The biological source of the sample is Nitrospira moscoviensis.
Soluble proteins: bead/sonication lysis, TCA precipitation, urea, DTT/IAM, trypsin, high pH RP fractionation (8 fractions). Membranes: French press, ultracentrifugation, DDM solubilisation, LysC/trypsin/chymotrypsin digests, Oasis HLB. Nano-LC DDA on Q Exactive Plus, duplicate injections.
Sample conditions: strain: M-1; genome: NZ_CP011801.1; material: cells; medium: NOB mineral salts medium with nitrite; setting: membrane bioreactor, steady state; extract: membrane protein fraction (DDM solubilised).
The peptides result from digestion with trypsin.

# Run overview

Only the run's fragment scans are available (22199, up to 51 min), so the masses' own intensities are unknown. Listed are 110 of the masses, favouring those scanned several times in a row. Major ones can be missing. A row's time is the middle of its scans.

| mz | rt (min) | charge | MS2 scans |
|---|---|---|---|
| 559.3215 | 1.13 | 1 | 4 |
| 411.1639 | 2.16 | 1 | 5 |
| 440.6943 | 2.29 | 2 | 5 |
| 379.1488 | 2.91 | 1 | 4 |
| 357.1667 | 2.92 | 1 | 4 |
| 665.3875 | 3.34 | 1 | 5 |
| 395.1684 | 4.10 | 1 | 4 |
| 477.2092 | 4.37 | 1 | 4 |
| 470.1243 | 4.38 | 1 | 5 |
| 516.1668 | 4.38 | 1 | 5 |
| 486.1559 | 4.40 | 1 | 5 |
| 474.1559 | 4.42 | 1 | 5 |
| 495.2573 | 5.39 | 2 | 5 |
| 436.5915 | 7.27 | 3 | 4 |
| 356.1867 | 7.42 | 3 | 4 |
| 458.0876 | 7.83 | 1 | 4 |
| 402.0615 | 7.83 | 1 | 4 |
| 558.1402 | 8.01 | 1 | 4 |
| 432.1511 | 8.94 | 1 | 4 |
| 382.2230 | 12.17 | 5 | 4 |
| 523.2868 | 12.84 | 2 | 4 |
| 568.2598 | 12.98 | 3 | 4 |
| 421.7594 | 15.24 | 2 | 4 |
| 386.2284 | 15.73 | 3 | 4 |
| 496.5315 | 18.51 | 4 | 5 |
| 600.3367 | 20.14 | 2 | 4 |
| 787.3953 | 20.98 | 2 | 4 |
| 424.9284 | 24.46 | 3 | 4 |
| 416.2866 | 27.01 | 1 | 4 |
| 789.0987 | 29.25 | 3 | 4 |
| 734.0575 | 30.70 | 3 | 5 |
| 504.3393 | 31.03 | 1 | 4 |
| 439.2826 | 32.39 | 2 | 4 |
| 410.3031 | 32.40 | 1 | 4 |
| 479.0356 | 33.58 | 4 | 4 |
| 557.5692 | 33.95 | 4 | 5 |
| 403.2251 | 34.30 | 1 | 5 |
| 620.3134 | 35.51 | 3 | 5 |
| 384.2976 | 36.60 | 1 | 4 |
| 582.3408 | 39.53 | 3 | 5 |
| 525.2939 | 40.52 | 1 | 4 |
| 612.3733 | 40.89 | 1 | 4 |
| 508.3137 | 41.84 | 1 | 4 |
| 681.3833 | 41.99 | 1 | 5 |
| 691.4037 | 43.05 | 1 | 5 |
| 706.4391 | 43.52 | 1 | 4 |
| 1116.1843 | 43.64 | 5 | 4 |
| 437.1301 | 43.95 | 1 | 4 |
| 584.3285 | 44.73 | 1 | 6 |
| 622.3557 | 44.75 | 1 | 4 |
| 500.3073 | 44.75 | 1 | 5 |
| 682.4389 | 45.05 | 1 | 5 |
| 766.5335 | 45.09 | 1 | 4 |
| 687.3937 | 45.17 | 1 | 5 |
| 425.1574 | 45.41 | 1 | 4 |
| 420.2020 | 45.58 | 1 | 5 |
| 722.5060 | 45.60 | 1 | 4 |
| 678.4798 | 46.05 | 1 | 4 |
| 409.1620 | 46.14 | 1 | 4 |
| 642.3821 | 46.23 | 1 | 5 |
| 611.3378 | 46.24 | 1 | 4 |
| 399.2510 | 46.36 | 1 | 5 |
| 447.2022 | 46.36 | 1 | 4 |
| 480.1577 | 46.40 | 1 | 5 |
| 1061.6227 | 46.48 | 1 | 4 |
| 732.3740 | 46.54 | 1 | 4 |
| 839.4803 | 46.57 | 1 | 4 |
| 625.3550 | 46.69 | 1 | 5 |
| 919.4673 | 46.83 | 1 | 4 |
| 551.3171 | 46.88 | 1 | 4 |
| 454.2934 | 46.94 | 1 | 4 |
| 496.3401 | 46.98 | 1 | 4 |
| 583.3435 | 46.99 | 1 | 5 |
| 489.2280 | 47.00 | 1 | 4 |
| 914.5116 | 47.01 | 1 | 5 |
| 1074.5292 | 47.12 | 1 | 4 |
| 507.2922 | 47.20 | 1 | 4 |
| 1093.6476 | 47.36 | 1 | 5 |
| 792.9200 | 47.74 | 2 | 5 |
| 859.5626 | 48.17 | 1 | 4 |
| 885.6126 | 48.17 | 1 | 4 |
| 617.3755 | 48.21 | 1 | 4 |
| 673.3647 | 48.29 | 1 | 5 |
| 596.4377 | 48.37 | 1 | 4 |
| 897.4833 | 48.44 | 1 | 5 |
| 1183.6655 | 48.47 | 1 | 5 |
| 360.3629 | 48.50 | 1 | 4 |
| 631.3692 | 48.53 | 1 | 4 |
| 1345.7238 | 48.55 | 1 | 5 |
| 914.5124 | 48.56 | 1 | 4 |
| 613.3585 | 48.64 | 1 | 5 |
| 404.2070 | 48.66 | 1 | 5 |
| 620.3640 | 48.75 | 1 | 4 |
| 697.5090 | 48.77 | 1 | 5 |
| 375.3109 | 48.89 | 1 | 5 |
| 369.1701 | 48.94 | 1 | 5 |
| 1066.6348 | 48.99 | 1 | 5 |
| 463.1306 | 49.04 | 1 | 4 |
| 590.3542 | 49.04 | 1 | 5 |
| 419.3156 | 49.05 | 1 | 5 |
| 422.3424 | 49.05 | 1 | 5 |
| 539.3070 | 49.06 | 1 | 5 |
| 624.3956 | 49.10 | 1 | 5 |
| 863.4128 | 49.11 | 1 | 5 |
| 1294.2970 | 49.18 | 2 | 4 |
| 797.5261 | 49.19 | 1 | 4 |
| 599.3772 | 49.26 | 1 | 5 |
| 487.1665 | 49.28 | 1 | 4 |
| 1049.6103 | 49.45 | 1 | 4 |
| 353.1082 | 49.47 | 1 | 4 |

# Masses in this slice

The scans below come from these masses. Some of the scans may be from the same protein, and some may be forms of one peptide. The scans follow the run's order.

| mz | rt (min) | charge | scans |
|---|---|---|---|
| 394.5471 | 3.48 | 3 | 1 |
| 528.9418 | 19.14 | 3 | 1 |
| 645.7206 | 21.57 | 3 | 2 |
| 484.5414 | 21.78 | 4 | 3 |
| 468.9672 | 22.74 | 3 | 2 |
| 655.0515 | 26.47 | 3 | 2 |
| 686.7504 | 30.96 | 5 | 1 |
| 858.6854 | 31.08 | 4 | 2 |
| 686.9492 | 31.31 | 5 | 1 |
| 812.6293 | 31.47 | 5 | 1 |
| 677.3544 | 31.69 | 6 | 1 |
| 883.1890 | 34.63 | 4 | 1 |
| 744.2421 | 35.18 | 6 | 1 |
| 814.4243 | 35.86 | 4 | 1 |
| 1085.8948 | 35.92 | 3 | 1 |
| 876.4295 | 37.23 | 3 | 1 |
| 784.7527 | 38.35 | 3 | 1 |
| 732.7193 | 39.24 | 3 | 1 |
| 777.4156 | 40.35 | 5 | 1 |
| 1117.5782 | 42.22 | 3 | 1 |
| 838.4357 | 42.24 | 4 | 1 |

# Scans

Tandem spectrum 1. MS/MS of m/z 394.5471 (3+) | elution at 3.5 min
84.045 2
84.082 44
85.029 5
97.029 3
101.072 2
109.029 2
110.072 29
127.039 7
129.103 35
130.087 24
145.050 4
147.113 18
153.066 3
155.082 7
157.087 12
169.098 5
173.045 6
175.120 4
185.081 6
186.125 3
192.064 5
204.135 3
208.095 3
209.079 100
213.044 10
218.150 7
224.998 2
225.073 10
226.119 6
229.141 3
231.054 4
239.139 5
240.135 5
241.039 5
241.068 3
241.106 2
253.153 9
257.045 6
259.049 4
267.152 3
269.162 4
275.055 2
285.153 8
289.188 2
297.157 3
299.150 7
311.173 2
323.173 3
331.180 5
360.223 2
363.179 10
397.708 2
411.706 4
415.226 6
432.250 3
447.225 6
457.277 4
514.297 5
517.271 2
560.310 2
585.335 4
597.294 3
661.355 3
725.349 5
Sequence: M[+15.9949]GRVHAGPAAAK
Estimated confidence: secure
Runners-up: none close
Labelled peaks: 147.11 is y1 +K, 218.15 is y2 +A, 289.19 is y3 +A, 360.22 is y4 +A, 457.28 is y5 +P, 229.14 is y5 2+, 514.30 is y6 +G, 585.34 is y7 +A, 597.29 is b5, 299.15 is b5 2+, 725.35 is b7 +AG, 363.18 is b7 2+, 411.71 is b8 2+ +P, 447.23 is b9 2+ +A, 129.10 is y1-H2O, 130.09 is y1-NH3, 661.36 is b7-CH4SO, 226.12 is int(AGP), 240.14 is int(PAA), 297.16 is int(AGPA), 311.17 is int(PAAA), 84.08 is immonium K-NH3, 110.07 is immonium H

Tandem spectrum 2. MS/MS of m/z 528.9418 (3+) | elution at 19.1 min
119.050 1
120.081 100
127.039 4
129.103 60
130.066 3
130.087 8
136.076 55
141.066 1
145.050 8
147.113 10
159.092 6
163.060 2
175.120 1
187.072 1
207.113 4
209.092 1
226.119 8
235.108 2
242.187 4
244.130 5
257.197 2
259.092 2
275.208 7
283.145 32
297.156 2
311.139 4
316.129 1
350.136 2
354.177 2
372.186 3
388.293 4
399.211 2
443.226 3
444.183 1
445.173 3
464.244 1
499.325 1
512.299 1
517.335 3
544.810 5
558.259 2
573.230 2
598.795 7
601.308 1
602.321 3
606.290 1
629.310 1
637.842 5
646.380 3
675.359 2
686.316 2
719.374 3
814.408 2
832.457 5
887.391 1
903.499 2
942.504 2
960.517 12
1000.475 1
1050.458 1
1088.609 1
Sequence: FYADKGAWEELKK
Estimated confidence: secure
Runners-up: none close
Labelled peaks: 147.11 is y1 +K, 275.21 is y2 +K, 388.29 is y3 +L, 517.34 is y4 +E, 646.38 is y5 +E, 832.46 is y6 +W, 903.50 is y7 +A, 960.52 is y8 +G, 1088.61 is y9 +K, 544.81 is y9 2+, 602.32 is y10 2+ +D, 637.84 is y11 2+ +A, 719.37 is y12 2+ +Y, 311.14 is b2 +FY, 129.10 is y1-H2O, 130.09 is y1-NH3, 257.20 is y2-H2O, 499.33 is y4-H2O, 942.50 is y8-H2O, 283.15 is a2, 187.07 is int(AD), 207.11 is int(YA-CO), 235.11 is int(YA), 242.19 is int(LK), 244.13 is int(DK), 259.09 is int(EE), 316.13 is int(WE), 350.14 is int(YAD), 372.19 is int(ADKG), 445.17 is int(WEE), 558.26 is int(WEEL), 120.08 is immonium F, 136.08 is immonium Y, 159.09 is immonium W

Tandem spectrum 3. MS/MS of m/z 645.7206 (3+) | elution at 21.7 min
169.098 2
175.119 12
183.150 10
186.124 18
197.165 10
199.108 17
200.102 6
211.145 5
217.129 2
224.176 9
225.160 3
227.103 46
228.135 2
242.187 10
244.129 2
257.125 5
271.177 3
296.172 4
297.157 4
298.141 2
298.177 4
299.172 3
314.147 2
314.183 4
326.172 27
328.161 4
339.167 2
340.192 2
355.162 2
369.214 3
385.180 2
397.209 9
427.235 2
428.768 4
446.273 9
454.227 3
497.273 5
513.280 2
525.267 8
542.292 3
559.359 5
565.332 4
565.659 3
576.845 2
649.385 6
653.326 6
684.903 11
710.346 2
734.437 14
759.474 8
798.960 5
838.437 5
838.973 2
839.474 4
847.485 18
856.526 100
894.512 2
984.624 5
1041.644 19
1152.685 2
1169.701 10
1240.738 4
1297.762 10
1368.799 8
Sequence: KLPEVAGAQGKPLSISALR
Estimated confidence: secure
Runners-up: none close
Labelled peaks: 175.12 is y1 +R, 446.27 is y4 +SAL, 559.36 is y5 +I, 759.47 is y7 +LS, 856.53 is y8 +P, 428.77 is y8 2+, 984.62 is y9 +K, 1041.64 is y10 +G, 1169.70 is y11 +Q, 1240.74 is y12 +A, 1297.76 is y13 +G, 649.39 is y13 2+, 1368.80 is y14 +A, 684.90 is y14 2+, 734.44 is y15 2+ +V, 798.96 is y16 2+ +E, 847.49 is y17 2+ +P, 242.19 is b2 +KL, 894.51 is b9, 271.18 is y2-NH3, 1152.69 is y11-NH3, 576.85 is y11-NH3 2+, 838.97 is y17-NH3 2+, 224.18 is b2-H2O, 225.16 is b2-NH3, 183.15 is int(LP-CO), 186.12 is int(GK), 199.11 is int(PE-CO), 200.10 is int(AQ), 211.15 is int(LP), 227.10 is int(PE), 228.14 is int(VAG), 257.13 is int(GAQ), 298.18 is int(PLS), 299.17 is int(VAGA), 314.15 is int(GAQG), 314.18 is int(QGK), 326.17 is int(PEV), 328.16 is int(AGAQ), 397.21 is int(PEVA), 454.23 is int(PEVAG), 525.27 is int(PEVAGA)

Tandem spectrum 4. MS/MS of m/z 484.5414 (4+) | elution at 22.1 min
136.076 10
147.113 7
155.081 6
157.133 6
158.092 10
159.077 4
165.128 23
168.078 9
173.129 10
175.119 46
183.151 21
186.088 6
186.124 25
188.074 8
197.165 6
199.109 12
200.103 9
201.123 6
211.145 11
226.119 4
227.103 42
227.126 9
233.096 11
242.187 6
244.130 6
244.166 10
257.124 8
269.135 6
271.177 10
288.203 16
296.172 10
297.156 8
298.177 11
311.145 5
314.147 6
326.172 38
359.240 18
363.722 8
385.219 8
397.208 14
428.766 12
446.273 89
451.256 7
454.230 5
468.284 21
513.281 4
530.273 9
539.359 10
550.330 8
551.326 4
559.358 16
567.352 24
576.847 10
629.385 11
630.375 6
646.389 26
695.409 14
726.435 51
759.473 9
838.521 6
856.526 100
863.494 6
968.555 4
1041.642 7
The same neutral mass as scan 3, at another charge and at about the same time. Recurring here: that scan's b2, y1, y4, y5, y7, y8, y8 2+ and y10.
Sequence: KLPEVAGAQGKPLSISALR
Estimated confidence: secure
Runners-up: none close
Labelled peaks: 175.12 is y1 +R, 288.20 is y2 +L, 359.24 is y3 +A, 446.27 is y4 +S, 559.36 is y5 +I, 646.39 is y6 +S, 759.47 is y7 +L, 856.53 is y8 +P, 428.77 is y8 2+, 1041.64 is y10 +GK, 242.19 is b2 +KL, 468.28 is b4 +PE, 567.35 is b5 +V, 695.41 is b7 +AG, 158.09 is y1-NH3, 271.18 is y2-NH3, 838.52 is y8-H2O, 451.26 is b4-NH3, 550.33 is b5-NH3, 539.36 is a5, 159.08 is int(SA), 173.13 is int(LS-CO), 183.15 is int(LP-CO), 186.09 is int(QG), 186.12 is int(GK), 199.11 is int(PE-CO), 200.10 is int(AQ), 201.12 is int(LS), 211.15 is int(LP), 227.10 is int(PE), 257.12 is int(GAQ), 298.18 is int(PLS), 314.15 is int(GAQG), 326.17 is int(PEV), 385.22 is int(AQGK), 397.21 is int(PEVA), 454.23 is int(PEVAG)

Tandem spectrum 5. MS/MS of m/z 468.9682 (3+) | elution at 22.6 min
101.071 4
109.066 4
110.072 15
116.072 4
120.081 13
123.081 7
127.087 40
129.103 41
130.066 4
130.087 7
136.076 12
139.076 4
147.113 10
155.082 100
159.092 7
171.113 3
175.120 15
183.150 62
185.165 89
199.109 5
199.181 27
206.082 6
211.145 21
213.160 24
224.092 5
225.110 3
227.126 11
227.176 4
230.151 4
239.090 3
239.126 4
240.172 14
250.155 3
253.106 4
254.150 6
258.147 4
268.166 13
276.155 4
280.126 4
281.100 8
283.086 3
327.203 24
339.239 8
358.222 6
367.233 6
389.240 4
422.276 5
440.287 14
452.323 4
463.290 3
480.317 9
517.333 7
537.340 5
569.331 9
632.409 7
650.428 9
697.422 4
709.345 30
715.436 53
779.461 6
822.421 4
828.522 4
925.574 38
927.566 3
Sequence: IVGPIPLPTKIEK
Estimated confidence: secure
Runners-up: none close
Labelled peaks: 147.11 is y1 +K, 276.16 is y2 +E, 389.24 is y3 +I, 517.33 is y4 +K, 715.44 is y6 +PT, 358.22 is y6 2+, 828.52 is y7 +L, 925.57 is y8 +P, 463.29 is y8 2+, 213.16 is b2 +IV, 367.23 is b4 +GP, 480.32 is b5 +I, 129.10 is y1-H2O, 130.09 is y1-NH3, 258.15 is y2-H2O, 697.42 is y6-H2O, 185.17 is a2, 339.24 is a4, 452.32 is a5, 254.15 is int(VGP), 268.17 is int(GPI), 327.20 is int(PTK), 440.29 is int(LPTK), 537.34 is int(PLPTK), 569.33 is int(PTKIE), 650.43 is int(PLPTKI)

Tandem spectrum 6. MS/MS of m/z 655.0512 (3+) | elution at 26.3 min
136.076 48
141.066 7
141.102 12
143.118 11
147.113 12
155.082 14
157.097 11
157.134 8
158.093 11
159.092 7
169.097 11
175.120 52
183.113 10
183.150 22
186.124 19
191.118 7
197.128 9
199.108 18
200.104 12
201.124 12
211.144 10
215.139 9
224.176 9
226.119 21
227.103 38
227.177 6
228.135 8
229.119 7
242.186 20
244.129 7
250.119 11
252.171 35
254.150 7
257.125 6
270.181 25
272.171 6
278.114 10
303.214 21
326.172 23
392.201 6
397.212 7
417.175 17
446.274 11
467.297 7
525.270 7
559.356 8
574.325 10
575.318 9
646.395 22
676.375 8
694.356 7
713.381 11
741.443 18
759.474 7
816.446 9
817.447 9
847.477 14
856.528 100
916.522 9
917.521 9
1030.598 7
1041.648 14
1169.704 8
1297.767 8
Against scan 3, the neutral mass is about 27.99 Da heavier. The peaks in common include that scan's y4, y5, y7, y8, y10, y11, y13 and y17 2+. Shifted by that mass: scan 3's b2 to 270.18.
Sequence: [+27.9949]-KLPEVAGAQGKPLSISALR
Estimated confidence: probable
Runners-up: K[+27.9949]LPEVAGAQGKPLSISALR (outside chance)
Labelled peaks under the best match: 175.12 is y1 +R, 446.27 is y4 +SAL, 559.36 is y5 +I, 646.40 is y6 +S, 759.47 is y7 +L, 856.53 is y8 +P, 1041.65 is y10 +GK, 1169.70 is y11 +Q, 1297.77 is y13 +GA, 847.48 is y17 2+, 157.10 is b1 +[+27.9949]-K, 270.18 is b2 +L, 158.09 is y1-NH3, 252.17 is b2-H2O, 242.19 is a2, 200.10 is int(AGA), 228.14 is int(VAG), 257.13 is int(GAQ), 326.17 is int(PEV), 397.21 is int(PEVA), 525.27 is int(PEVAGA)

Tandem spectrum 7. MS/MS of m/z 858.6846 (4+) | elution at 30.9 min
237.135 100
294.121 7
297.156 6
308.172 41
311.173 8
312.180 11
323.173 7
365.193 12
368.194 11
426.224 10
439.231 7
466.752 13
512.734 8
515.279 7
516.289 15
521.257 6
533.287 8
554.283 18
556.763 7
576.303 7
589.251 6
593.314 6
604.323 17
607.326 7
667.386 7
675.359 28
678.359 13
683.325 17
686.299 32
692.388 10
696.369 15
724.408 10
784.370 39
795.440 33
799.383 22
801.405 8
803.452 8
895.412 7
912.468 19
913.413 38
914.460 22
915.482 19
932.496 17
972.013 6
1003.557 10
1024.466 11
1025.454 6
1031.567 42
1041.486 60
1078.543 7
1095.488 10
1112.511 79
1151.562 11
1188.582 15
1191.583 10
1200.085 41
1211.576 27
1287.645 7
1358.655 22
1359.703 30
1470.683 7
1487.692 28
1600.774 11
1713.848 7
Sequence: VHAGPAAAKEVPPSSTTDLIEFVAQETEQNHR isolated at M+2
Estimated confidence: secure
Runners-up: none close
Labelled peaks: 312.18 is y2 +HR, 426.22 is y3 +N, 554.28 is y4 +Q, 683.33 is y5 +E, 784.37 is y6 +T, 913.41 is y7 +E, 1041.49 is y8 +Q, 1112.51 is y9 +A, 556.76 is y9 2+, 1211.58 is y10 +V, 1358.66 is y11 +F, 1487.69 is y12 +E, 1600.77 is y13 +I, 1713.85 is y14 +L, 1151.56 is y20 2+, 1200.09 is y21 2+ +P, 237.14 is b2 +VH, 308.17 is b3 +A, 365.19 is b4 +G, 533.29 is b6 +PA, 604.32 is b7 +A, 675.36 is b8 +A, 803.45 is b9 +K, 932.50 is b10 +E, 466.75 is b10 2+, 1031.57 is b11 +V, 516.29 is b11 2+, 801.41 is b17 2+, 915.48 is b19 2+ +DL, 972.01 is b20 2+ +I, 895.41 is y7-H2O, 512.73 is y8-NH3 2+, 1095.49 is y9-NH3, 1470.68 is y12-NH3, 1191.58 is y21-NH3 2+, 515.28 is b6-H2O, 297.16 is int(AGPA), 311.17 is int(PAAA), 589.25 is int(PSSTTD)

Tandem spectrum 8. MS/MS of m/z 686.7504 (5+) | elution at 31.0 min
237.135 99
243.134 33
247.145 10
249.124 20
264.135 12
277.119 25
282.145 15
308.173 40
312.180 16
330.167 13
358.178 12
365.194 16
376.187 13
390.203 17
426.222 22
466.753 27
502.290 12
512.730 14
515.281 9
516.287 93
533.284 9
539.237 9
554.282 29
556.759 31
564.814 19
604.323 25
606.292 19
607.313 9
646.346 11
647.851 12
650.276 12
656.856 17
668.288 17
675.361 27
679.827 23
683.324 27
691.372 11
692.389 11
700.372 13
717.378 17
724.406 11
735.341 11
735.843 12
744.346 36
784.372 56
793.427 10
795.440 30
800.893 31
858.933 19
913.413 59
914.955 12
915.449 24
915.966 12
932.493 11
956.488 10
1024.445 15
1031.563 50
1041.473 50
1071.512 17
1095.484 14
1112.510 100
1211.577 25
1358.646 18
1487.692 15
Sequence: VHAGPAAAKEVPPSSTTDLIEFVAQETEQNHR
Estimated confidence: secure
Runners-up: none close
Labelled peaks: 312.18 is y2 +HR, 426.22 is y3 +N, 554.28 is y4 +Q, 683.32 is y5 +E, 784.37 is y6 +T, 913.41 is y7 +E, 1041.47 is y8 +Q, 1112.51 is y9 +A, 556.76 is y9 2+, 1211.58 is y10 +V, 606.29 is y10 2+, 1358.65 is y11 +F, 679.83 is y11 2+, 1487.69 is y12 +E, 744.35 is y12 2+, 800.89 is y13 2+ +I, 914.96 is y15 2+ +DL, 237.14 is b2 +VH, 308.17 is b3 +A, 365.19 is b4 +G, 533.28 is b6 +PA, 604.32 is b7 +A, 675.36 is b8 +A, 932.49 is b10 +KE, 466.75 is b10 2+, 1031.56 is b11 +V, 516.29 is b11 2+, 564.81 is b12 2+ +P, 656.86 is b14 2+ +PS, 700.37 is b15 2+ +S, 858.93 is b18 2+ +TTD, 1024.45 is y8-NH3, 512.73 is y8-NH3 2+, 1095.48 is y9-NH3, 735.34 is y12-H2O 2+, 735.84 is y12-NH3 2+, 647.85 is b14-H2O 2+, 243.13 is int(IE), 247.15 is int(FV), 249.12 is int(EF-CO), 264.14 is int(PPS-H2O), 277.12 is int(EF), 282.15 is int(PPS), 330.17 is int(TDL), 358.18 is int(EFV-H2O), 376.19 is int(EFV), 390.20 is int(IEF), 915.45 is y15 2+ 13C

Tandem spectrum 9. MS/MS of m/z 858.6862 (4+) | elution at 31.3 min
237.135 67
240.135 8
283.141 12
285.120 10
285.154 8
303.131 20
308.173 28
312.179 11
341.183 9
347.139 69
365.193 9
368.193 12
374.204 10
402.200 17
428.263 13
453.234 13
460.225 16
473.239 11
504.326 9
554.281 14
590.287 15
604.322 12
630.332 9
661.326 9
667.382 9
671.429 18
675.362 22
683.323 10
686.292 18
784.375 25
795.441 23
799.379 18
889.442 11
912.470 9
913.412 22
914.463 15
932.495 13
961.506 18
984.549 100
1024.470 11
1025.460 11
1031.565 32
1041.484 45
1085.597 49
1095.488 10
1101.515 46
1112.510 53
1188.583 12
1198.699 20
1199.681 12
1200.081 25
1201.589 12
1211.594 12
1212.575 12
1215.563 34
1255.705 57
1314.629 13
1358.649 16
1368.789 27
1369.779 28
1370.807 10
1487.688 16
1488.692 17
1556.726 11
Sequence: VHAGPAAAKEVPPSSTTDLIEFVAQETEQNHR isolated at M+2
Estimated confidence: secure
Runners-up: none close
Labelled peaks: 312.18 is y2 +HR, 554.28 is y4 +QN, 683.32 is y5 +E, 784.38 is y6 +T, 913.41 is y7 +E, 1112.51 is y9 +AQ, 1358.65 is y11 +FV, 1487.69 is y12 +E, 1200.08 is y21 2+, 237.14 is b2 +VH, 308.17 is b3 +A, 365.19 is b4 +G, 604.32 is b7 +PAA, 675.36 is b8 +A, 932.50 is b10 +KE, 1031.57 is b11 +V, 1095.49 is y9-NH3, 240.14 is int(PAA), 1488.69 is y12 13C

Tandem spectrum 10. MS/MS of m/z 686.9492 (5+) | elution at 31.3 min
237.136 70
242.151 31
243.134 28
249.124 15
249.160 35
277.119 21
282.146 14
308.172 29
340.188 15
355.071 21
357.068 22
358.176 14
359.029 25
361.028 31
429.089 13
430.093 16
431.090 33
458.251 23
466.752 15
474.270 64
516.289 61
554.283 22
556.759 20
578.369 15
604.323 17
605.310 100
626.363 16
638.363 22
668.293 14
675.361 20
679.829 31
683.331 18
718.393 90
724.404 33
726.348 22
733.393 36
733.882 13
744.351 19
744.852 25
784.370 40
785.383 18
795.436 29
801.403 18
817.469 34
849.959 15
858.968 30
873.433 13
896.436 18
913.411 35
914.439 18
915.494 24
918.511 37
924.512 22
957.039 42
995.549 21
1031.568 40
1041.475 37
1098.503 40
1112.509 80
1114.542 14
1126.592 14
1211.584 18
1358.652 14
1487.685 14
Sequence: VHAGPAAAKEVPPSSTTDLIEFVAQETEQNHR isolated at M+1
Estimated confidence: secure
Runners-up: none close
Labelled peaks: 554.28 is y4, 683.33 is y5 +E, 784.37 is y6 +T, 913.41 is y7 +E, 1041.48 is y8 +Q, 1112.51 is y9 +A, 556.76 is y9 2+, 1211.58 is y10 +V, 1358.65 is y11 +F, 679.83 is y11 2+, 1487.69 is y12 +E, 744.35 is y12 2+, 237.14 is b2 +VH, 308.17 is b3 +A, 604.32 is b7, 675.36 is b8 +A, 466.75 is b10 2+ +KE, 1031.57 is b11 +V, 516.29 is b11 2+, 282.15 is int(PPS), 744.85 is y12 2+ 13C

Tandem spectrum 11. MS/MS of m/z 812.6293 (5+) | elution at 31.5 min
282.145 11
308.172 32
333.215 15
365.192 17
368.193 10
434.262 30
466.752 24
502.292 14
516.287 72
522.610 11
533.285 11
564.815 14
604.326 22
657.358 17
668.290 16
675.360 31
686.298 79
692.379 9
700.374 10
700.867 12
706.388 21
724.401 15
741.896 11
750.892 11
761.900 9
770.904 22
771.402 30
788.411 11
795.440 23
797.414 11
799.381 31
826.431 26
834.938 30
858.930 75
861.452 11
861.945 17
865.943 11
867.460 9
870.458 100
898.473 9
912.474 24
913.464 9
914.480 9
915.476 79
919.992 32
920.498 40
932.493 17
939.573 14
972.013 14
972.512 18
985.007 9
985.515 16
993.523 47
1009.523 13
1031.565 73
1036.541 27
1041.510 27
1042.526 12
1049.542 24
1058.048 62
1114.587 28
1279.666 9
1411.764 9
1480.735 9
Sequence: VHAGPAAAKEVPPSSTTDLIEFVAQETEQNHRVITSVK isolated at M+2
Estimated confidence: secure
Runners-up: none close
Labelled peaks: 333.22 is y3 +SVK, 434.26 is y4 +T, 939.57 is y8, 1411.76 is y12, 706.39 is y12 2+, 770.90 is y13 2+ +E, 834.94 is y14 2+ +Q, 870.46 is y15 2+ +A, 919.99 is y16 2+ +V, 993.52 is y17 2+ +F, 1058.05 is y18 2+ +E, 1114.59 is y19 2+ +I, 1009.52 is y27 3+, 308.17 is b3 +VHA, 365.19 is b4 +G, 533.29 is b6 +PA, 604.33 is b7 +A, 675.36 is b8 +A, 932.49 is b10 +KE, 466.75 is b10 2+, 1031.57 is b11 +V, 516.29 is b11 2+, 564.82 is b12 2+ +P, 700.37 is b15 2+ +PSS, 750.89 is b16 2+ +T, 858.93 is b18 2+ +TD, 915.48 is b19 2+ +L, 972.01 is b20 2+ +I, 1036.54 is b21 2+ +E, 761.90 is y13-H2O 2+, 826.43 is y14-NH3 2+, 861.45 is y15-H2O 2+, 861.95 is y15-NH3 2+, 985.01 is y17-NH3 2+, 1049.54 is y18-NH3 2+, 657.36 is b8-H2O, 914.48 is b10-H2O, 741.90 is b16-H2O 2+, 282.15 is int(PPS), 771.40 is y13 2+ 13C, 920.50 is y16 2+ 13C, 972.51 is b20 2+ 13C, 985.52 is y17-NH3 2+ 13C

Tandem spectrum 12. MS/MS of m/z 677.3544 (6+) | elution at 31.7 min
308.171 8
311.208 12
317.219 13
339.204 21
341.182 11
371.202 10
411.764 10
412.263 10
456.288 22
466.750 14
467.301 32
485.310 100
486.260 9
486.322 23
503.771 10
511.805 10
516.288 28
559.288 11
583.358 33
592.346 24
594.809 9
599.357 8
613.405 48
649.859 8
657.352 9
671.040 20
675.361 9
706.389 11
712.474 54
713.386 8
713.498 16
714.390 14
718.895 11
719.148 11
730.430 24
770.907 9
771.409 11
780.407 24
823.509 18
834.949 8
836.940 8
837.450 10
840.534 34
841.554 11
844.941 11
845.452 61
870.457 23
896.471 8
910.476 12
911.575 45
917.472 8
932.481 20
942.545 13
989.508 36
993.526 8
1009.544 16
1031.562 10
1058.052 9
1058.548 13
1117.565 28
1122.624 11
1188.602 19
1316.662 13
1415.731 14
Sequence: VHAGPAAAKEVPPSSTTDLIEFVAQETEQNHRVITSVK isolated at M+2
Estimated confidence: probable
Runners-up: none close
Labelled peaks: 706.39 is y12 2+, 770.91 is y13 2+ +E, 834.95 is y14 2+ +Q, 870.46 is y15 2+ +A, 993.53 is y17 2+ +FV, 1058.05 is y18 2+ +E, 308.17 is b3 +VHA, 675.36 is b8, 932.48 is b10 +KE, 466.75 is b10 2+, 1031.56 is b11 +V, 516.29 is b11 2+, 657.35 is b8-H2O, 771.41 is y13 2+ 13C, 1058.55 is y18 2+ 13C

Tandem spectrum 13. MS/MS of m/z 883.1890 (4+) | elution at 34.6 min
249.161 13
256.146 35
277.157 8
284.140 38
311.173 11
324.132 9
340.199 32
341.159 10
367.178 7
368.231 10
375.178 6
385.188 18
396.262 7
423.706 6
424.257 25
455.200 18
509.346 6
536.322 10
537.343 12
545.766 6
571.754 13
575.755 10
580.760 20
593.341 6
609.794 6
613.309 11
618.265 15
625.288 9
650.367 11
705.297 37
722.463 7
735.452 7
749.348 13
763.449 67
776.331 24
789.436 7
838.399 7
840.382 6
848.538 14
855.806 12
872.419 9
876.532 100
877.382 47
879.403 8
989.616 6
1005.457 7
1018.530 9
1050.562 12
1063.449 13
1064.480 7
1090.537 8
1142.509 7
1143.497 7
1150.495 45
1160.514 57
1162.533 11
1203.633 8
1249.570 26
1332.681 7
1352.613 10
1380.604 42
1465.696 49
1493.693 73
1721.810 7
Sequence: GADNVRMQYDVMIPGGKPVGGLIPWTASYNQGH isolated at M+1
Estimated confidence: probable
Runners-up: none close
Labelled peaks: 341.16 is y3 +QGH, 455.20 is y4 +N, 618.27 is y5 +Y, 705.30 is y6 +S, 776.33 is y7 +A, 877.38 is y8 +T, 1063.45 is y9 +W, 1160.51 is y10 +P, 580.76 is y10 2+, 1018.53 is y20 2+, 613.31 is b6, 872.42 is b8 +MQ, 1150.50 is b10 +YD, 575.76 is b10 2+, 1249.57 is b11 +V, 625.29 is b11 2+, 1380.60 is b12 +M, 1493.69 is b13 +I, 324.13 is y3-NH3, 1142.51 is y10-H2O, 1143.50 is y10-NH3, 571.75 is y10-H2O 2+, 1352.61 is a12, 1465.70 is a13, 256.15 is int(PW-CO), 284.14 is int(PW), 311.17 is int(PVGG), 340.20 is int(PGGK), 367.18 is int(PWT-H2O), 385.19 is int(PWT), 424.26 is int(PVGGL), 536.32 is int(PGGKPV), 537.34 is int(PVGGLI)

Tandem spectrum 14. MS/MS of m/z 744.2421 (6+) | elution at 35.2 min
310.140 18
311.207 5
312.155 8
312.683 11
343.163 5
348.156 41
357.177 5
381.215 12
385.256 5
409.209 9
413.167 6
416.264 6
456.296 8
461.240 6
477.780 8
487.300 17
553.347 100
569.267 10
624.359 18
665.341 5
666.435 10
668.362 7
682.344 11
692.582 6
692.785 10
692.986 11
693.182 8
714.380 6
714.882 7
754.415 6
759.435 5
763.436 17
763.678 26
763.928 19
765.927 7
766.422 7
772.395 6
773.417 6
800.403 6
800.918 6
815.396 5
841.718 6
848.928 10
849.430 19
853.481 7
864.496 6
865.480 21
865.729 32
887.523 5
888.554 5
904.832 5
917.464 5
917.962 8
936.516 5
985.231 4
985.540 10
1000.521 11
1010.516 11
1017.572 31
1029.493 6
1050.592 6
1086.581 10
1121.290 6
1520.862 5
Sequence: unassigned

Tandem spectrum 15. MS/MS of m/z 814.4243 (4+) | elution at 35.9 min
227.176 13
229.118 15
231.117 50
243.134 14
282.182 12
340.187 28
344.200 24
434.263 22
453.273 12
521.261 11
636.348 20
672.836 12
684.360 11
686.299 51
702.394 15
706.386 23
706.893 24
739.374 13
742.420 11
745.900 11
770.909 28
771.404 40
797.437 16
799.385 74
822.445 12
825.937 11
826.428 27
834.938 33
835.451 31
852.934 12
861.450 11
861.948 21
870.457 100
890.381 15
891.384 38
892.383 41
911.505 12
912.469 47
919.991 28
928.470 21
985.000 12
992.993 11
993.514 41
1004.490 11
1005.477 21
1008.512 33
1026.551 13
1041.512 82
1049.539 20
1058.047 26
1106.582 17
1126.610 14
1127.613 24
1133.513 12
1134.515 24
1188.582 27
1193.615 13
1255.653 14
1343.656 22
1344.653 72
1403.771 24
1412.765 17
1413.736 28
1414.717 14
Sequence: EVPPSSTTDLIEFVAQETEQNHRVITSVK
Estimated confidence: probable
Runners-up: none close
Labelled peaks: 434.26 is y4, 706.39 is y12 2+, 770.91 is y13 2+ +E, 834.94 is y14 2+ +Q, 870.46 is y15 2+ +A, 919.99 is y16 2+ +V, 1058.05 is y18 2+ +EF, 229.12 is b2 +EV, 799.39 is b8, 825.94 is y14-H2O 2+, 826.43 is y14-NH3 2+, 861.45 is y15-H2O 2+, 861.95 is y15-NH3 2+, 1049.54 is y18-NH3 2+, 706.89 is y12 2+ 13C

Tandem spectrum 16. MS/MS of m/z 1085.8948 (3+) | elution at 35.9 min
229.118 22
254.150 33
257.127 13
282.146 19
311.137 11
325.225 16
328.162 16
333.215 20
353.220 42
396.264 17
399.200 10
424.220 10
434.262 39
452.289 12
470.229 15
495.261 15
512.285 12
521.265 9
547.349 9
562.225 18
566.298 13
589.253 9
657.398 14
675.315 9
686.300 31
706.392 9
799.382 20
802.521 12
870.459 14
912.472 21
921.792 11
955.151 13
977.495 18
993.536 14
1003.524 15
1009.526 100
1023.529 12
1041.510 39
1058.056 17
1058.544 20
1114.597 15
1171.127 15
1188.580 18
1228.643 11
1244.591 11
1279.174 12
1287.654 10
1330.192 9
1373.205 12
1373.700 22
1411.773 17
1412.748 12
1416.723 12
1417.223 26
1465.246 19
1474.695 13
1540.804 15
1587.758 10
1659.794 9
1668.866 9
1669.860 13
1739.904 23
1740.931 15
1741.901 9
Sequence: EVPPSSTTDLIEFVAQETEQNHRVITSVK isolated at M+1
Estimated confidence: secure
Runners-up: none close
Labelled peaks: 333.22 is y3 +SVK, 434.26 is y4 +T, 547.35 is y5 +I, 802.52 is y7 +RV, 1411.77 is y12, 706.39 is y12 2+, 1540.80 is y13 +E, 1668.87 is y14 +Q, 1739.90 is y15 +A, 870.46 is y15 2+, 993.54 is y17 2+ +FV, 1058.06 is y18 2+ +E, 1114.60 is y19 2+ +I, 1171.13 is y20 2+ +L, 1228.64 is y21 2+ +D, 1279.17 is y22 2+ +T, 1373.21 is y24 2+ +ST, 1416.72 is y25 2+ +S, 1465.25 is y26 2+ +P, 1009.53 is y27 3+ +P, 229.12 is b2 +EV, 799.38 is b8, 282.15 is int(PPS), 470.23 is int(PPSST), 1373.70 is y24 2+ 13C, 1417.22 is y25 2+ 13C, 1669.86 is y14 13C

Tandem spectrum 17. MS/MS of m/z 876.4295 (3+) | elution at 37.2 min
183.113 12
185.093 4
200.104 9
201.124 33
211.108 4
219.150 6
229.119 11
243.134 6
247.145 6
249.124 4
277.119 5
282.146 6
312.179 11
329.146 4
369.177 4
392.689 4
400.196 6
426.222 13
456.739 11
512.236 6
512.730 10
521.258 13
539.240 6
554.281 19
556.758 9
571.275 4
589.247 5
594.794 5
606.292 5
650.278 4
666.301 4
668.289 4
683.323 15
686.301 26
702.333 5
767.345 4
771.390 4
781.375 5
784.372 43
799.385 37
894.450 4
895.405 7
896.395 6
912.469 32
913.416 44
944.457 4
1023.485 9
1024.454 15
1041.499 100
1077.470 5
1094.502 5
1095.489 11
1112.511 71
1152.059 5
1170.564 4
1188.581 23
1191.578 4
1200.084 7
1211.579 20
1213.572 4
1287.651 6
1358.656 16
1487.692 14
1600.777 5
Relative to scan 15, this peptide measures about 627.40 Da lighter. The peaks in common include that scan's b2 and b8. Shifted by that mass, divided by the ion's charge: that scan's y12 2+ to 392.69 (y6 2+ here), y15 2+ to 556.76 (y9 2+ here), y16 2+ to 606.29 (y10 2+ here).
Sequence: EVPPSSTTDLIEFVAQETEQNHR
Estimated confidence: secure
Runners-up: none close
Labelled peaks: 312.18 is y2 +HR, 426.22 is y3 +N, 554.28 is y4 +Q, 683.32 is y5 +E, 784.37 is y6 +T, 392.69 is y6 2+, 913.42 is y7 +E, 1112.51 is y9 +AQ, 556.76 is y9 2+, 1211.58 is y10 +V, 606.29 is y10 2+, 1358.66 is y11 +F, 1487.69 is y12 +E, 1600.78 is y13 +I, 1200.08 is y21 2+, 229.12 is b2 +EV, 799.39 is b8, 666.30 is y5-NH3, 767.35 is y6-NH3, 895.41 is y7-H2O, 1024.45 is y8-NH3, 512.24 is y8-H2O 2+, 512.73 is y8-NH3 2+, 1094.50 is y9-H2O, 1095.49 is y9-NH3, 211.11 is b2-H2O, 781.38 is b8-H2O, 896.40 is b9-H2O, 201.12 is a2, 771.39 is a8, 185.09 is int(PS), 200.10 is int(AQ), 219.15 is int(FV-CO), 243.13 is int(IE), 247.15 is int(FV), 249.12 is int(EF-CO), 277.12 is int(EF), 282.15 is int(PPS), 329.15 is int(AQE), 369.18 is int(PPSS), 571.28 is int(PPSSTT), 589.25 is int(PSSTTD)

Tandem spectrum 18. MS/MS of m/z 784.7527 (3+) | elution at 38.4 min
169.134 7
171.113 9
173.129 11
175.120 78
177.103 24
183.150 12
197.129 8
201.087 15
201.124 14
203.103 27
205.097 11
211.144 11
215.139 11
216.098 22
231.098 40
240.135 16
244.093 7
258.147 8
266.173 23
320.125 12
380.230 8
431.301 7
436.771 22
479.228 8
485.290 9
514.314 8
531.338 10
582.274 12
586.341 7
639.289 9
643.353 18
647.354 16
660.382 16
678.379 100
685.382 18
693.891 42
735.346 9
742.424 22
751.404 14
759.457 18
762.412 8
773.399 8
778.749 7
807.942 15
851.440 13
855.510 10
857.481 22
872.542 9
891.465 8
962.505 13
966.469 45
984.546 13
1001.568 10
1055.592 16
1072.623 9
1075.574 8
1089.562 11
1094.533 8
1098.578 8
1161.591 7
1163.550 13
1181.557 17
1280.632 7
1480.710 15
Sequence: GFDYRVLDQSVAEIVETVRR
Estimated confidence: secure
Runners-up: none close
Labelled peaks: 175.12 is y1 +R, 531.34 is y4 +TVR, 266.17 is y4 2+, 660.38 is y5 +E, 759.46 is y6 +V, 380.23 is y6 2+, 872.54 is y7 +I, 436.77 is y7 2+, 1001.57 is y8 +E, 1072.62 is y9 +A, 586.34 is y10 2+ +V, 693.89 is y12 2+ +QS, 751.40 is y13 2+ +D, 807.94 is y14 2+ +L, 857.48 is y15 2+ +V, 678.38 is y17 3+ +YR, 205.10 is b2 +GF, 320.13 is b3 +D, 639.29 is b5 +YR, 851.44 is b7 +VL, 966.47 is b8 +D, 1094.53 is b9 +Q, 1181.56 is b10 +S, 1280.63 is b11 +V, 1480.71 is b13 +AE, 1089.56 is b19 2+, 514.31 is y4-NH3, 643.35 is y5-NH3, 742.42 is y6-NH3, 855.51 is y7-NH3, 984.55 is y8-NH3, 1055.59 is y9-NH3, 685.38 is y12-NH3 2+, 1163.55 is b10-H2O, 582.27 is b10-H2O 2+, 177.10 is a2, 778.75 is prec-H2O 3+, 171.11 is int(VA), 173.13 is int(TV-CO), 201.09 is int(AE), 201.12 is int(TV), 203.10 is int(ET-CO), 216.10 is int(QS), 231.10 is int(ET), 240.14 is int(SVA-H2O), 244.09 is int(DQ), 258.15 is int(SVA)

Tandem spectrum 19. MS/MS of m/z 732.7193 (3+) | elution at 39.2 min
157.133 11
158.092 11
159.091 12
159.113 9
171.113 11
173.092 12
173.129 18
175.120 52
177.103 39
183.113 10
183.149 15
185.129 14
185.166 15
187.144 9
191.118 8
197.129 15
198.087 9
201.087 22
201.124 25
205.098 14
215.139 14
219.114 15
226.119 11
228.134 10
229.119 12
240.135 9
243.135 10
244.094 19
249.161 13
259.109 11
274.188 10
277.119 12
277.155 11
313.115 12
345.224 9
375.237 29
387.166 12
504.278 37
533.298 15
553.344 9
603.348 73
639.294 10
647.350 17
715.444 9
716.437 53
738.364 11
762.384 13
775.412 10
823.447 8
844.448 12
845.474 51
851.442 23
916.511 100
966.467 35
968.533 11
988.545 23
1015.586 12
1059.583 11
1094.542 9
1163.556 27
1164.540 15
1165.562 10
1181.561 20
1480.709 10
Relative to scan 18, the neutral mass is about 156.10 Da lighter. Shared peaks include that scan's b2, b5, b7, b8, b9, b10, b13 and y1. Moved by the same mass: that scan's y4 to 375.24 (y3 here), y5 to 504.28 (y4 here), y6 to 603.35 (y5 here), y7 to 716.44 (y6 here), y8 to 845.47 (y7 here).
Sequence: GFDYRVLDQSVAEIVETVR
Estimated confidence: secure
Runners-up: none close
Labelled peaks: 175.12 is y1 +R, 274.19 is y2 +V, 375.24 is y3 +T, 504.28 is y4 +E, 603.35 is y5 +V, 716.44 is y6 +I, 845.47 is y7 +E, 916.51 is y8 +A, 1015.59 is y9 +V, 205.10 is b2 +GF, 639.29 is b5 +DYR, 738.36 is b6 +V, 851.44 is b7 +L, 966.47 is b8 +D, 1094.54 is b9 +Q, 1181.56 is b10 +S, 1480.71 is b13 +VAE, 158.09 is y1-NH3, 1163.56 is b10-H2O, 1164.54 is b10-NH3, 177.10 is a2, 823.45 is a7, 171.11 is int(VA), 173.09 is int(AE-CO), 173.13 is int(TV-CO), 183.11 is int(TV-H2O), 201.09 is int(AE), 201.12 is int(TV), 215.14 is int(EI-CO), 229.12 is int(LD), 243.14 is int(EI), 244.09 is int(DQ)

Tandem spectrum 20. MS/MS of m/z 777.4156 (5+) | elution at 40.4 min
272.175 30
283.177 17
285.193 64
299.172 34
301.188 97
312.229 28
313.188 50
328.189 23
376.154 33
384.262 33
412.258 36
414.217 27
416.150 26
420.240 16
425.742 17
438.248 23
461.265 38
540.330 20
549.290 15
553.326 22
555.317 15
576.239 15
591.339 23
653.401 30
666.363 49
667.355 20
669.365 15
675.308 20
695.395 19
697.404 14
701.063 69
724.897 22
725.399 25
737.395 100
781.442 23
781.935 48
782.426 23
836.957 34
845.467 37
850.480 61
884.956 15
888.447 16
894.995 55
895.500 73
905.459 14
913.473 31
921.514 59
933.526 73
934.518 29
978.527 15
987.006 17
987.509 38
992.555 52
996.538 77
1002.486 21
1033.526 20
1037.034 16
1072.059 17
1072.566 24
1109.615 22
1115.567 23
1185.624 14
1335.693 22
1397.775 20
Sequence: VIVLDPYDEAVWINIAVFGGNAESGLFWQKIHPGK
Estimated confidence: probable
Runners-up: none close
Labelled peaks: 301.19 is y3 +PGK, 438.25 is y4 +H, 1397.78 is y12, 884.96 is y16 2+, 913.47 is y17 2+ +G, 987.01 is y18 2+ +F, 1072.06 is y20 2+ +AV, 1185.62 is y22 2+ +NI, 312.23 is b3 +VIV, 1115.57 is b10, 283.18 is y3-H2O, 420.24 is y4-H2O, 987.51 is y18 2+ 13C, 1072.57 is y20 2+ 13C

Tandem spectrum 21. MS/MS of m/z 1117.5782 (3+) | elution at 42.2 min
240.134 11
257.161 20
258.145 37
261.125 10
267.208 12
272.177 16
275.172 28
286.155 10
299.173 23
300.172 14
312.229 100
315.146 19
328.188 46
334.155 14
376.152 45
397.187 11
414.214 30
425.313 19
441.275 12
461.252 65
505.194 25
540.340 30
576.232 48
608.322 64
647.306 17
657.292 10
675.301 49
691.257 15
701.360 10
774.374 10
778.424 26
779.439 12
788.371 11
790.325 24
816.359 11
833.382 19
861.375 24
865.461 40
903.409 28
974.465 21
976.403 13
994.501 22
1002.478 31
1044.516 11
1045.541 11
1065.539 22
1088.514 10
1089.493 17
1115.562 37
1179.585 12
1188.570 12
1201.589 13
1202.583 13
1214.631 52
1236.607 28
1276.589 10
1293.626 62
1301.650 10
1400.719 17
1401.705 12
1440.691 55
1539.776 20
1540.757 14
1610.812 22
Compared with scan 20, the neutral mass is about 532.33 Da lighter. The peaks in common include scan 20's b3 and b10. Shifted by that mass: that scan's y12 to 865.46 (y7 here).
Sequence: VIVLDPYDEAVWINIAVFGGNAESGLFWQK
Estimated confidence: secure
Runners-up: none close
Labelled peaks: 275.17 is y2 +QK, 461.25 is y3 +W, 608.32 is y4 +F, 778.42 is y6 +GL, 865.46 is y7 +S, 994.50 is y8 +E, 1065.54 is y9 +A, 1179.59 is y10 +N, 1236.61 is y11 +G, 1293.63 is y12 +G, 1440.69 is y13 +F, 1539.78 is y14 +V, 1610.81 is y15 +A, 312.23 is b3 +VIV, 425.31 is b4 +L, 540.34 is b5 +D, 1044.52 is b9, 1115.56 is b10 +A, 1214.63 is b11 +V, 1400.72 is b12 +W, 257.16 is y2-H2O, 258.15 is y2-NH3, 1276.59 is y12-NH3, 261.13 is int(PY), 272.18 is int(WI-CO), 286.16 is int(VW), 299.17 is int(NIA), 300.17 is int(WI), 315.15 is int(WQ), 328.19 is int(VLD), 334.16 is int(FW), 376.15 is int(DPY), 414.21 is int(WIN), 441.28 is int(IVLD), 505.19 is int(PYDE), 576.23 is int(PYDEA), 675.30 is int(PYDEAV)

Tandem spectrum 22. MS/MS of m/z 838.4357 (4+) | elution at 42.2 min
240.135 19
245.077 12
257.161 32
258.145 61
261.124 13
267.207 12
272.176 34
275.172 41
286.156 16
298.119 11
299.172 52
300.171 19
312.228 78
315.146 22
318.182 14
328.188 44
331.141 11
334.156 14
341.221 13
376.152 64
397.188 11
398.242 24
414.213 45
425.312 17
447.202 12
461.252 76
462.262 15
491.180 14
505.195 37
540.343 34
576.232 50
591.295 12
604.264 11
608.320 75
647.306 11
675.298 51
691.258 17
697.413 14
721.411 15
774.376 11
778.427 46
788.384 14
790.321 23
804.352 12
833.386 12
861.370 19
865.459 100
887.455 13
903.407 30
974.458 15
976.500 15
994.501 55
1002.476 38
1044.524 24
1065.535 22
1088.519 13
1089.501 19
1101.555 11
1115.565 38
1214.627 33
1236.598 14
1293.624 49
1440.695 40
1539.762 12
The same neutral mass as scan 21, at another charge and at about the same time. Recurring here: that scan's y6, y7, y8, y9, y11, y12, y13 and y14.
Sequence: VIVLDPYDEAVWINIAVFGGNAESGLFWQK
Estimated confidence: secure
Runners-up: none close
Labelled peaks: 275.17 is y2 +QK, 461.25 is y3 +W, 608.32 is y4 +F, 721.41 is y5 +L, 778.43 is y6 +G, 865.46 is y7 +S, 994.50 is y8 +E, 1065.54 is y9 +A, 1236.60 is y11 +GN, 1293.62 is y12 +G, 1440.70 is y13 +F, 1539.76 is y14 +V, 312.23 is b3 +VIV, 425.31 is b4 +L, 540.34 is b5 +D, 1044.52 is b9, 1115.57 is b10 +A, 1214.63 is b11 +V, 257.16 is y2-H2O, 258.15 is y2-NH3, 591.30 is y4-NH3, 245.08 is int(DE), 261.12 is int(PY), 272.18 is int(WI-CO), 286.16 is int(VW), 299.17 is int(NIA), 300.17 is int(WI), 315.15 is int(WQ), 318.18 is int(AVF), 328.19 is int(VLD), 334.16 is int(FW), 341.22 is int(INI), 376.15 is int(DPY), 398.24 is int(NIAV), 414.21 is int(WIN), 491.18 is int(DPYD), 505.20 is int(PYDE), 576.23 is int(PYDEA), 675.30 is int(PYDEAV)

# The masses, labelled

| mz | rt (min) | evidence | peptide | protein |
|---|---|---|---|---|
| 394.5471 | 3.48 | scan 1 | M[+15.9949]GRVHAGPAAAK | Uncharacterized protein (A0A0K2GIZ3) |
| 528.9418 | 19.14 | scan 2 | FYADKGAWEELKK | Uncharacterized protein (A0A0K2GIZ3) |
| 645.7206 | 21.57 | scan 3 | KLPEVAGAQGKPLSISALR | Uncharacterized protein (A0A0K2GIZ3) |
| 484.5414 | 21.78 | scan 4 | KLPEVAGAQGKPLSISALR | Uncharacterized protein (A0A0K2GIZ3) |
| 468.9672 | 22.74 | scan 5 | IVGPIPLPTKIEK | rpsJ |
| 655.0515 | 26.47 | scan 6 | [+27.9949]-KLPEVAGAQGKPLSISALR (site uncertain) | Uncharacterized protein (A0A0K2GIZ3) |
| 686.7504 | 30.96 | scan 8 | VHAGPAAAKEVPPSSTTDLIEFVAQETEQNHR | Uncharacterized protein (A0A0K2GIZ3) |
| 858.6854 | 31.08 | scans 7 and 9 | VHAGPAAAKEVPPSSTTDLIEFVAQETEQNHR isolated at M+2 | Uncharacterized protein (A0A0K2GIZ3) |
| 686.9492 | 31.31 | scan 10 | VHAGPAAAKEVPPSSTTDLIEFVAQETEQNHR isolated at M+1 | Uncharacterized protein (A0A0K2GIZ3) |
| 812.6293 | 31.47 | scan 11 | VHAGPAAAKEVPPSSTTDLIEFVAQETEQNHRVITSVK isolated at M+2 | Uncharacterized protein (A0A0K2GIZ3) |
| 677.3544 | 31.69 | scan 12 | VHAGPAAAKEVPPSSTTDLIEFVAQETEQNHRVITSVK isolated at M+2 | Uncharacterized protein (A0A0K2GIZ3) |
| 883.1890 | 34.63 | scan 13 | GADNVRMQYDVMIPGGKPVGGLIPWTASYNQGH isolated at M+1 | Uncharacterized protein (A0A0K2GIZ3) |
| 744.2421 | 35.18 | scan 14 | unassigned | - |
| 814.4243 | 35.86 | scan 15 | EVPPSSTTDLIEFVAQETEQNHRVITSVK | Uncharacterized protein (A0A0K2GIZ3) |
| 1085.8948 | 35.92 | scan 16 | EVPPSSTTDLIEFVAQETEQNHRVITSVK isolated at M+1 | Uncharacterized protein (A0A0K2GIZ3) |
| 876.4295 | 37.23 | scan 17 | EVPPSSTTDLIEFVAQETEQNHR | Uncharacterized protein (A0A0K2GIZ3) |
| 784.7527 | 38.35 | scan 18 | GFDYRVLDQSVAEIVETVRR | rpsJ |
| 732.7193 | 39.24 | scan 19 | GFDYRVLDQSVAEIVETVR | rpsJ |
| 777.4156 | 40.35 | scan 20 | VIVLDPYDEAVWINIAVFGGNAESGLFWQKIHPGK | Uncharacterized protein (A0A0K2GIZ3) |
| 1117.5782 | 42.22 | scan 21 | VIVLDPYDEAVWINIAVFGGNAESGLFWQK | Uncharacterized protein (A0A0K2GIZ3) |
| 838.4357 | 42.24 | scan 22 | VIVLDPYDEAVWINIAVFGGNAESGLFWQK | Uncharacterized protein (A0A0K2GIZ3) |

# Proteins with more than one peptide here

- Scans 1, 2, 3, 4, 6, 7, 8, 9, 10, 11, 12, 13, 15, 16, 17, 20, 21 and 22: 10 peptides of Uncharacterized protein (NITMOv2_4475, A0A0K2GIZ3). These scans cover residues 49-83, 87-159 and 186-218 of its 218 residues.
- Scans 5, 18 and 19: 3 peptides of Small ribosomal subunit protein uS10 (rpsJ, A0A0K2G9K4). These scans cover residues 13-32 and 37-49 of its 103 residues.